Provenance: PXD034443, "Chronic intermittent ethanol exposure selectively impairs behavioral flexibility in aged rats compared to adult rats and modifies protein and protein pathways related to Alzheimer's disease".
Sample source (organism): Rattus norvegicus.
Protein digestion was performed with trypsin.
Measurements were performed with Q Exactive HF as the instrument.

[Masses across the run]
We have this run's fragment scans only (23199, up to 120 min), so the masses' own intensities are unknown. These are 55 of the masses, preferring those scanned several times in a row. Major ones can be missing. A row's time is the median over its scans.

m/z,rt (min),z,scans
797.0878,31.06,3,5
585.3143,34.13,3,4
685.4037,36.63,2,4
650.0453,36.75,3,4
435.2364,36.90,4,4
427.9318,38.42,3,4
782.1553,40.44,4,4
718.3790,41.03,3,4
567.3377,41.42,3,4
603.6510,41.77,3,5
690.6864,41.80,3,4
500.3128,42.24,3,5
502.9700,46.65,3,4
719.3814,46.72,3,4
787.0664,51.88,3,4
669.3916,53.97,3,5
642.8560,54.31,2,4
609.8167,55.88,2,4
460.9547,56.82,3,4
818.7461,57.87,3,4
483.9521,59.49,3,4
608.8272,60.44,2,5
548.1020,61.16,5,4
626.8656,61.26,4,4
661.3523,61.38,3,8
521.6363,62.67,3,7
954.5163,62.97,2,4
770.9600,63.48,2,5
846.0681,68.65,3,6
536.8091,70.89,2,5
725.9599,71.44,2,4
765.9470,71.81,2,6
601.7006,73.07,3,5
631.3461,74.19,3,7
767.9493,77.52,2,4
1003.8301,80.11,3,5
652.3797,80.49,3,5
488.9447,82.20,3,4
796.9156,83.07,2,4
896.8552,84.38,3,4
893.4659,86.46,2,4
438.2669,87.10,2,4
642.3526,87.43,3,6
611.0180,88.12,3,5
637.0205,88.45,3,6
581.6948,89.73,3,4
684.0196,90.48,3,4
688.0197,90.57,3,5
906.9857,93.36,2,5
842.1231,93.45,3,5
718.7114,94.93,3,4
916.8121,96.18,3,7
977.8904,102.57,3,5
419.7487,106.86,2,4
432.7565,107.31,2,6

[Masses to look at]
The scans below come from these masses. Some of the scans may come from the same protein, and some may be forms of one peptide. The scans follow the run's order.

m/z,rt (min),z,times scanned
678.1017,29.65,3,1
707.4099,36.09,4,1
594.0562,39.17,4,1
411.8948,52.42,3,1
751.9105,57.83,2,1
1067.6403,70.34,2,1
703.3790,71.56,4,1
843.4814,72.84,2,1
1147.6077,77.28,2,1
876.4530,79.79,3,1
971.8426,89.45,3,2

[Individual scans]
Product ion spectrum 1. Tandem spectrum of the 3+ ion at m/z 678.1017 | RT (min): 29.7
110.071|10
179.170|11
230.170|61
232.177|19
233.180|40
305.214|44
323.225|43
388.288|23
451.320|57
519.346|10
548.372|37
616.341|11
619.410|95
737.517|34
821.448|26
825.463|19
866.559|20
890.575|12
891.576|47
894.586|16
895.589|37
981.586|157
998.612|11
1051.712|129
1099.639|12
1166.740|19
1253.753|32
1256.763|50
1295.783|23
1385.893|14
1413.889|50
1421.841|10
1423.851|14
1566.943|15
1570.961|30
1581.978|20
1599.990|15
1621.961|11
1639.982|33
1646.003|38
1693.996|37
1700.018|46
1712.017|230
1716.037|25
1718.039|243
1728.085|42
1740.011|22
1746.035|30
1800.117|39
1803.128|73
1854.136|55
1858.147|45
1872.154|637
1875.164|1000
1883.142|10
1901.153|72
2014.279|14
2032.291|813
Potential peptides:
#1 (+304.21)-K(+304.21)EDK(+304.21)PAK(+304.21)	90%
Protein: RCG34143 (Krt222, A6HIX3)
Matched peaks: 305.214 is cleaved tag, 451.320 is y1, 619.410 is y3, 737.517 is b1, 866.559 is b2, 981.586 is b3, 1051.712 is y4, 1166.740 is y5, 1295.783 is y6, 1385.893 is a4, 1413.889 is b4, 1581.978 is b6, 2032.291 is parent

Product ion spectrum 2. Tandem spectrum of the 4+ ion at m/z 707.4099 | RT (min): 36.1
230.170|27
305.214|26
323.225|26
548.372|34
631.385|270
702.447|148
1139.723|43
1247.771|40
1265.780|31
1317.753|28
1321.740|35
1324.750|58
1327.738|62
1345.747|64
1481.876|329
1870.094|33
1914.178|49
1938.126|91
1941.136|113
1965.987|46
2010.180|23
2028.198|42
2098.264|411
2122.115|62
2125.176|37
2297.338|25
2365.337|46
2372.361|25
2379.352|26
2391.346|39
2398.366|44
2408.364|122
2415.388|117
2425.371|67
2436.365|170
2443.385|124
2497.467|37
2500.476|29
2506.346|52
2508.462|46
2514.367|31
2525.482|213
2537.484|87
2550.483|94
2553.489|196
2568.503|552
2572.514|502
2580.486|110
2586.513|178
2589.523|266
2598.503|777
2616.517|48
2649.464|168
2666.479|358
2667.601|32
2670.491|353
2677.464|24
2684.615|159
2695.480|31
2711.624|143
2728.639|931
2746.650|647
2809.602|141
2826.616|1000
Potential peptides:
#1 (+304.21)-RTS(+79.97)PSK(+304.21)PSSAPALRPGPK(+304.21)	80%
#2 (+304.21)-RT(+79.97)SPSK(+304.21)PSSAPALRPGPK(+304.21)	5%
Positional isomers that this scan does not fully resolve.
Protein: Microtubule-associated protein 4 (Map4, Q5M7W5)
Matched peaks for the leading candidate: 305.214 is cleaved tag, 548.372 is y2, 631.385 is b3-H3PO4, 702.447 is y4, 1139.723 is y8, 1247.771 is b6-H3PO4, 1317.753 is a6, 1327.738 is b6-H2O, 1345.747 is b6, 1481.876 is y12, 1914.178 is y13, 2098.264 is y15, 2125.176 is b14, 2826.616 is parent

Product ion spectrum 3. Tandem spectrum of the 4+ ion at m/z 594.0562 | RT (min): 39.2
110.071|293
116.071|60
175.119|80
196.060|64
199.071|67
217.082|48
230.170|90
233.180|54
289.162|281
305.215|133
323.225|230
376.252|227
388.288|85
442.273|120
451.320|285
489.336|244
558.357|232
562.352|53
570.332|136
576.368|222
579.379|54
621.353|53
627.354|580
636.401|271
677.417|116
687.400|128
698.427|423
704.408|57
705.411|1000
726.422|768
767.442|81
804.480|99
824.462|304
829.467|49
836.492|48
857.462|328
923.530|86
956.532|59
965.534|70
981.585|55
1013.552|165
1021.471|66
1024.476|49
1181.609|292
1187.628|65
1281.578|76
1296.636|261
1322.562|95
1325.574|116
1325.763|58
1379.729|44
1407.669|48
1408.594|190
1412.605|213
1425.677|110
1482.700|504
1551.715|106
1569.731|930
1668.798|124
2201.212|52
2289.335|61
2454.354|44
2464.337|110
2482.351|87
Potential peptides:
#1 (+304.21)-ALSEVSGEDSEEK(+304.21)DNR	99%
Protein: Volume-regulated anion channel subunit LRRC8C (Lrrc8c, Q498T9)
Matched peaks: 175.119 is y1, 199.071 is int SE-H2O, 217.082 is int SE, 289.162 is y2, 305.215 is cleaved tag, 376.252 is b1, 489.336 is b2, 558.357 is b3-H2O, 562.352 is int EK(+304.21), 576.368 is b3, 677.417 is a4, 687.400 is b4-H2O, 705.411 is b4, 804.480 is b5, 836.492 is y4, 965.534 is y5, 1181.609 is y7, 1296.636 is y8, 1407.669 is y9-H2O, 1425.677 is y9, 1482.700 is y10, 1551.715 is y11-H2O, 1569.731 is y11, 1668.798 is y12

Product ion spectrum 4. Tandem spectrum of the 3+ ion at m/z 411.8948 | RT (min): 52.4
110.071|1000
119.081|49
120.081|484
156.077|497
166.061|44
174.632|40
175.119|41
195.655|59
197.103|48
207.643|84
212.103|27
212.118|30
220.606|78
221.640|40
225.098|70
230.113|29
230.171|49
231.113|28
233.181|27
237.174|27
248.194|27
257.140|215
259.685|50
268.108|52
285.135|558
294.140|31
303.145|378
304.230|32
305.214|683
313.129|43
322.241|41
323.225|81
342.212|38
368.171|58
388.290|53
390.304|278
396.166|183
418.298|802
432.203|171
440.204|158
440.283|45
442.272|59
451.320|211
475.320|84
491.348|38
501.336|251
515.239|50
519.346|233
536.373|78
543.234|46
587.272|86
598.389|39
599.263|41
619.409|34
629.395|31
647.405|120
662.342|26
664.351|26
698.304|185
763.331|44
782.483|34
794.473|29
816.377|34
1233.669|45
Potential peptides:
#1 (+304.21)-LTQFHFH	99%
Protein: Carbonic anhydrase 1 (Ca1, B0BNN3)
Matched peaks: 110.071 is Imm-H, 120.081 is Imm-F, 156.077 is y1, 212.103 is int TQ-H2O, 220.606 is y3++, 230.113 is int TQ, 285.135 is y2-H2O, 294.140 is y4++, 303.145 is y2, 305.214 is cleaved tag, 390.304 is a1, 418.298 is b1, 432.203 is int FHF, 440.204 is y3, 491.348 is a2, 501.336 is b2-H2O, 519.346 is b2, 587.272 is y4, 619.409 is a3, 629.395 is b3-H2O, 647.405 is b3, 698.304 is y5-NH3, 794.473 is b4, 816.377 is y6, 1233.669 is parent

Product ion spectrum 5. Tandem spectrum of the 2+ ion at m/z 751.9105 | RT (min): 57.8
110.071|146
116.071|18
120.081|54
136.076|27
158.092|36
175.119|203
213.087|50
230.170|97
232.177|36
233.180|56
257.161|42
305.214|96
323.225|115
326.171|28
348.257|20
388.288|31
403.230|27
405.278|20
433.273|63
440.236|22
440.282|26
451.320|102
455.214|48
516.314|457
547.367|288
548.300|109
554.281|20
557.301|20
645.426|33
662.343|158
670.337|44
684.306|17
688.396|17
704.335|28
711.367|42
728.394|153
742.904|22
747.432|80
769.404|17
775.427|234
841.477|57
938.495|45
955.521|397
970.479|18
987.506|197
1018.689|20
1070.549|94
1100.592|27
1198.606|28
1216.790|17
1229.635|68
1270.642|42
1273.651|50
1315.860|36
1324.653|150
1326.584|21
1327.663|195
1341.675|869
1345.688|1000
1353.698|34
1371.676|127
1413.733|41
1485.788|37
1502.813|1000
Potential peptides:
#1 (+304.21)-QDNLPDIEVR	99%
Protein: RCG34143 (Krt222, A6HIX3)
Matched peaks: 158.092 is y1-NH3, 175.119 is y1, 257.161 is y2-NH3, 305.214 is cleaved tag, 326.171 is int LPD, 403.230 is y3, 405.278 is a1, 433.273 is b1, 455.214 is int PDIE, 516.314 is y4, 548.300 is b2, 554.281 is int PDIEV, 662.343 is b3, 711.367 is y6-NH3, 728.394 is y6, 742.904 is parent-H2O++, 747.432 is a4, 775.427 is b4, 841.477 is y7, 938.495 is y8-NH3, 955.521 is y8, 970.479 is b6-NH3, 987.506 is b6, 1070.549 is y9, 1100.592 is b7, 1229.635 is b8, 1502.813 is parent

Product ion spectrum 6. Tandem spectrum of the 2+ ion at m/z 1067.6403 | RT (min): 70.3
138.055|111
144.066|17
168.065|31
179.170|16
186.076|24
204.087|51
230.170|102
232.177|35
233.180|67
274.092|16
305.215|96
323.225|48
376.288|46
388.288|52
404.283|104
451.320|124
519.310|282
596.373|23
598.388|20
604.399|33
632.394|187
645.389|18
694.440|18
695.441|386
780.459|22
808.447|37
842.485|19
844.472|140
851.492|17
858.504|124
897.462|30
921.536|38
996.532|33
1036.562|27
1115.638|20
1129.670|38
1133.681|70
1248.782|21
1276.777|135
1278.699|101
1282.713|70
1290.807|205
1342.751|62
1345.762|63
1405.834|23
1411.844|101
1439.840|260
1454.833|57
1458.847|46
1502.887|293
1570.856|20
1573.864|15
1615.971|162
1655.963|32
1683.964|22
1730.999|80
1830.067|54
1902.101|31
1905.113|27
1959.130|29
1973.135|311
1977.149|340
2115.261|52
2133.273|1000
Potential peptides:
#1 (+304.21)-VDLPDK(+304.21)YPFK(+304.21)	99%
Protein: Ubiquitin-conjugating enzyme E2 H (Ube2h, M0R4P9)
Matched peaks: 305.215 is cleaved tag, 376.288 is a1, 404.283 is b1, 451.320 is y1, 519.310 is b2, 596.373 is int K(+304.21)Y, 598.388 is y2, 604.399 is a3, 632.394 is b3, 645.389 is int PDK(+304.21), 695.441 is y3, 842.485 is b9++, 844.472 is b5, 858.504 is y4, 1248.782 is a6, 1276.777 is b6, 1290.807 is y5, 1405.834 is y6, 1411.844 is a7, 1439.840 is b7, 1502.887 is y7, 1615.971 is y8, 1655.963 is a9, 1683.964 is b9, 1730.999 is y9

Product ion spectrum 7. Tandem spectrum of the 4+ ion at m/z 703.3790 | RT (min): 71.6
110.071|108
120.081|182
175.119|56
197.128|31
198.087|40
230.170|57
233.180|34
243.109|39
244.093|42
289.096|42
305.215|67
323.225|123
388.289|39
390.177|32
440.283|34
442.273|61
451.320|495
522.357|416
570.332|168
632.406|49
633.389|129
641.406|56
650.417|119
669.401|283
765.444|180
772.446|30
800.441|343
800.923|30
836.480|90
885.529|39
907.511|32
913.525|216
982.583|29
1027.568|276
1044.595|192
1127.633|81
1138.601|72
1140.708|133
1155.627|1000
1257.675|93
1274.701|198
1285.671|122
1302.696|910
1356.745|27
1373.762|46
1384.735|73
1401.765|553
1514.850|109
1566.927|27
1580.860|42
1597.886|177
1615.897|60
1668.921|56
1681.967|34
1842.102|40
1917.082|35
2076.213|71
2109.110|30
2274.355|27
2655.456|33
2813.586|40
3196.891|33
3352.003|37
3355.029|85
Potential peptides:
#1 (+304.21)-HQVMINQFVLTAGC(+57.02)AADQAK(+304.21)	99%
Protein: UBA-like domain-containing protein 1 (Ubald1, Q6AXN0)
Matched peaks: 110.071 is Imm-H, 120.081 is Imm-F, 243.109 is int NQ, 244.093 is int DQ, 289.096 is int AGC(+57.02), 305.215 is cleaved tag, 390.177 is int NQF, 442.273 is b1, 451.320 is y1, 522.357 is y2, 570.332 is b2, 632.406 is y3-H2O, 633.389 is y3-NH3, 641.406 is a3, 650.417 is y3, 669.401 is b3, 765.444 is y4, 772.446 is a4, 800.441 is b4, 836.480 is y5, 885.529 is a5, 907.511 is y6, 913.525 is b5, 1027.568 is b6, 1127.633 is a7, 1138.601 is b7-NH3, 1155.627 is b7, 1274.701 is a8, 1285.671 is b8-NH3, 1302.696 is b8, 1373.762 is a9, 1384.735 is b9-NH3, 1401.765 is b9, 1514.850 is b10, 1597.886 is b11-H2O, 1615.897 is b11, 1668.921 is b12-H2O

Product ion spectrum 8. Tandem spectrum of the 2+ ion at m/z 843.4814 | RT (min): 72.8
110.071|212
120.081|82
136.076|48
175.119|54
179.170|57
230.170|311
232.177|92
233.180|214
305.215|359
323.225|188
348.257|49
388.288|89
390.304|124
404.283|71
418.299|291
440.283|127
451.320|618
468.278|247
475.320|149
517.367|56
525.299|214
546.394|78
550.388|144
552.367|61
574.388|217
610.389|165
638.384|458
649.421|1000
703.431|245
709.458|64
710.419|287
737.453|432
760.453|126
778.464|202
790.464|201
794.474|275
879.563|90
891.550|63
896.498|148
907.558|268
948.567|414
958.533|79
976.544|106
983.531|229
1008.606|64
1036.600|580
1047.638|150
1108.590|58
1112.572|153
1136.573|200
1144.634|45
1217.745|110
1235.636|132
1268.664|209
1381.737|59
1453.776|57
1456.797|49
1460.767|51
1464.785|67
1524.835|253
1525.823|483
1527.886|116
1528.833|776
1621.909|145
Potential peptides:
#1 (+304.21)-LGVESWC(+57.02)VK(+304.21)	99%
Protein: Protein prenyltransferase alpha subunit repeat containing 1 (Ptar1, D3ZWG9)
Matched peaks: 305.215 is cleaved tag, 390.304 is a1, 418.299 is b1, 451.320 is y1, 475.320 is b2, 546.394 is a3, 550.388 is y2, 574.388 is b3, 703.431 is b4, 710.419 is y3, 790.464 is b5, 896.498 is y4, 958.533 is b6-H2O, 976.544 is b6, 983.531 is y5, 1112.572 is y6, 1136.573 is b7, 1235.636 is b8, 1268.664 is y8
Likely also present: (+304.21)-YGLVGLEPTK(+304.21), charge 2, m/z 843.01; its peaks: 525.299 is b2, 552.367 is y2, 638.384 is b3, 649.421 is y3, 737.453 is b4, 778.464 is y4, 794.474 is b5, 891.550 is y5, 907.558 is b6, 948.567 is y6, 1036.600 is b7, 1047.638 is y7, 1217.745 is y9

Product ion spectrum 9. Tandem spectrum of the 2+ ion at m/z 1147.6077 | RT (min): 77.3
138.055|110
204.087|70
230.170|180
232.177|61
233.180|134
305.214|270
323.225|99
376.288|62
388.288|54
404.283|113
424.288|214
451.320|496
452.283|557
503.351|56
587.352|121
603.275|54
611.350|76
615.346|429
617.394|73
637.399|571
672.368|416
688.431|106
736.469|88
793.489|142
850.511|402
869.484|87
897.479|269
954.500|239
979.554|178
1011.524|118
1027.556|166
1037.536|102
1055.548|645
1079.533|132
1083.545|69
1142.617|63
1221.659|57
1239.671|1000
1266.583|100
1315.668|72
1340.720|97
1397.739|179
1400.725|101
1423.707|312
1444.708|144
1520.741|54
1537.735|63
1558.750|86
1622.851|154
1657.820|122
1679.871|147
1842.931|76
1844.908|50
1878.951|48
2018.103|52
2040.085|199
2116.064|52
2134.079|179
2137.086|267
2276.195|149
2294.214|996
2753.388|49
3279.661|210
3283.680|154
Potential peptides:
#1 (+304.21)-FYGPQGTPYEGGVWK(+304.21)	99%
Protein: Ubiquitin-conjugating enzyme E2 H (Ube2h, M0R4P9)
Matched peaks: 305.214 is cleaved tag, 424.288 is a1, 451.320 is y1, 452.283 is b1, 587.352 is a2, 603.275 is int PYEGGV, 615.346 is b2, 637.399 is y2, 672.368 is b3, 736.469 is y3, 793.489 is y4, 850.511 is y5, 869.484 is a5, 897.479 is b5, 954.500 is b6, 979.554 is y6, 1027.556 is a7, 1037.536 is b7-H2O, 1055.548 is b7, 1142.617 is y7, 1221.659 is y8-H2O, 1239.671 is y8, 1315.668 is b9, 1340.720 is y9, 1397.739 is y10, 1444.708 is b10, 1558.750 is b12, 1622.851 is y12, 1657.820 is b13, 1679.871 is y13, 1842.931 is y14, 2294.214 is parent

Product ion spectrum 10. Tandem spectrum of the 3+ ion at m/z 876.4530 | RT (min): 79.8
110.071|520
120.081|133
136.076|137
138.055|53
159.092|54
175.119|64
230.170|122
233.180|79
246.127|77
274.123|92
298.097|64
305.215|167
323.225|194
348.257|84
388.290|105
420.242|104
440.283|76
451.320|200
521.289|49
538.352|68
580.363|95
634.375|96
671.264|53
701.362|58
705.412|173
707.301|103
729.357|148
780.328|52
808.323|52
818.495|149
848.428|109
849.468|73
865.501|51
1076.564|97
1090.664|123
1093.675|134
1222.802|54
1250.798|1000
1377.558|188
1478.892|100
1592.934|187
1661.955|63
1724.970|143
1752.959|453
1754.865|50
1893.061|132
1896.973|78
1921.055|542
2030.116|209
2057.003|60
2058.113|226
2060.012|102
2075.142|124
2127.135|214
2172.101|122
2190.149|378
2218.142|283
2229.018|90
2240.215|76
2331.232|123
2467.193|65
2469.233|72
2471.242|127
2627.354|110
Potential peptides:
#1 (+304.21)-DTLALK(+304.21)PMNC(+57.02)PAHC(+57.02)LMF	99%
Protein: Threonine--tRNA ligase, mitochondrial (Tars2, Q68FW7)
Matched peaks: 110.071 is Imm-H, 120.081 is Imm-F, 246.127 is int C(+57.02)L-CO, 274.123 is int C(+57.02)L, 298.097 is int HC(+57.02), 305.215 is cleaved tag, 420.242 is b1, 521.289 is b2, 634.375 is b3, 671.264 is int PMNC(+57.02)PA, 705.412 is b4, 707.301 is y5, 818.495 is b5, 1222.802 is a6, 1250.798 is b6, 1377.558 is y11, 1478.892 is b8, 1592.934 is b9, 1724.970 is a10, 1752.959 is b10, 1893.061 is a12, 1921.055 is b12, 2030.116 is a13, 2058.113 is b13, 2190.149 is a14, 2218.142 is b14, 2331.232 is b15, 2627.354 is parent

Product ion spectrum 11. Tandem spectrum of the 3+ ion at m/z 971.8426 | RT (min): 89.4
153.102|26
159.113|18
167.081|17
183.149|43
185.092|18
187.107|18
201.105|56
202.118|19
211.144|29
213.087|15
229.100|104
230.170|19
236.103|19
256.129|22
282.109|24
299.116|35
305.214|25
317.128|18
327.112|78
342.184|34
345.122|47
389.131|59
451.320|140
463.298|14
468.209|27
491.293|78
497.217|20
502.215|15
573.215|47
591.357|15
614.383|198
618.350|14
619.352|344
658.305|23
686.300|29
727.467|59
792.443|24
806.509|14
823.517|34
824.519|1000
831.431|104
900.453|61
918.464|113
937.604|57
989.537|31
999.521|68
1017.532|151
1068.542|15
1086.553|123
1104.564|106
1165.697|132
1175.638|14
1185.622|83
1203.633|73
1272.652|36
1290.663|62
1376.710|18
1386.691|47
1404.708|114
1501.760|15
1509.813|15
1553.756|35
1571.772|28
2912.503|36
Potential peptides:
#1 (+304.21)-WQPDSVSVSNPSC(+57.02)PMIPLYK(+304.21)	99%
Protein: Carboxypeptidase M (Cpm, A6IGT0)
Matched peaks: 159.113 is int SV-CO, 167.081 is int PS-H2O, 183.149 is int IP-CO, 185.092 is int PS, 187.107 is int SV, 201.105 is int PM-CO, 211.144 is int IP, 213.087 is int PD, 229.100 is int PM, 305.214 is cleaved tag, 327.112 is int PSC(+57.02)-H2O, 342.184 is int PMI, 345.122 is int PSC(+57.02), 389.131 is int C(+57.02)PM, 451.320 is y1, 463.298 is a1, 491.293 is b1, 502.215 is int C(+57.02)PMI, 573.215 is int PSC(+57.02)PM, 591.357 is a2, 614.383 is y2, 619.352 is b2, 686.300 is int PSC(+57.02)PMI, 727.467 is y3, 806.509 is y4-H2O, 824.519 is y4, 831.431 is b4, 900.453 is b5-H2O, 918.464 is b5, 937.604 is y5, 989.537 is a6, 999.521 is b6-H2O, 1017.532 is b6, 1086.553 is b7-H2O, 1104.564 is b7, 1165.697 is y7, 1175.638 is a8, 1185.622 is b8-H2O, 1203.633 is b8, 1272.652 is b9-H2O, 1290.663 is b9, 1376.710 is a10, 1386.691 is b10-H2O, 1404.708 is b10, 1501.760 is b11, 1509.813 is y10, 1571.772 is b12-NH3

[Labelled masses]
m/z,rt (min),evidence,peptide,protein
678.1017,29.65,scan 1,(+304.21)-K(+304.21)EDK(+304.21)PAK(+304.21),Krt222
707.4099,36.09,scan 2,(+304.21)-RTS(+79.97)PSK(+304.21)PSSAPALRPGPK(+304.21) (site uncertain),Map4
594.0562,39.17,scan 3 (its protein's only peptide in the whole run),(+304.21)-ALSEVSGEDSEEK(+304.21)DNR,Lrrc8c (rests on one peptide)
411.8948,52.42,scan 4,(+304.21)-LTQFHFH,Ca1
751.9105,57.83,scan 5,(+304.21)-QDNLPDIEVR,Krt222
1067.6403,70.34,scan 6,(+304.21)-VDLPDK(+304.21)YPFK(+304.21),Ube2h
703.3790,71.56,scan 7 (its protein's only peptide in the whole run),(+304.21)-HQVMINQFVLTAGC(+57.02)AADQAK(+304.21),Ubald1 (rests on one peptide)
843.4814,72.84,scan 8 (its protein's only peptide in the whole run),(+304.21)-LGVESWC(+57.02)VK(+304.21),Ptar1 (rests on one peptide)
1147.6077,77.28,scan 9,(+304.21)-FYGPQGTPYEGGVWK(+304.21),Ube2h
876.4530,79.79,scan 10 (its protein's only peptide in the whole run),(+304.21)-DTLALK(+304.21)PMNC(+57.02)PAHC(+57.02)LMF,Tars2 (rests on one peptide)
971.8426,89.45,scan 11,(+304.21)-WQPDSVSVSNPSC(+57.02)PMIPLYK(+304.21),Cpm

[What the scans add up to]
- Scans 1 and 5: 2 peptides of RCG34143 (Krt222, A6HIX3). These scans cover residues 159-165 and 267-276 of its 295 residues.
- Scans 6 and 9: 2 peptides of Ubiquitin-conjugating enzyme E2 H (Ube2h, M0R4P9). These scans cover residues 38-52 and 55-64 of its 183 residues.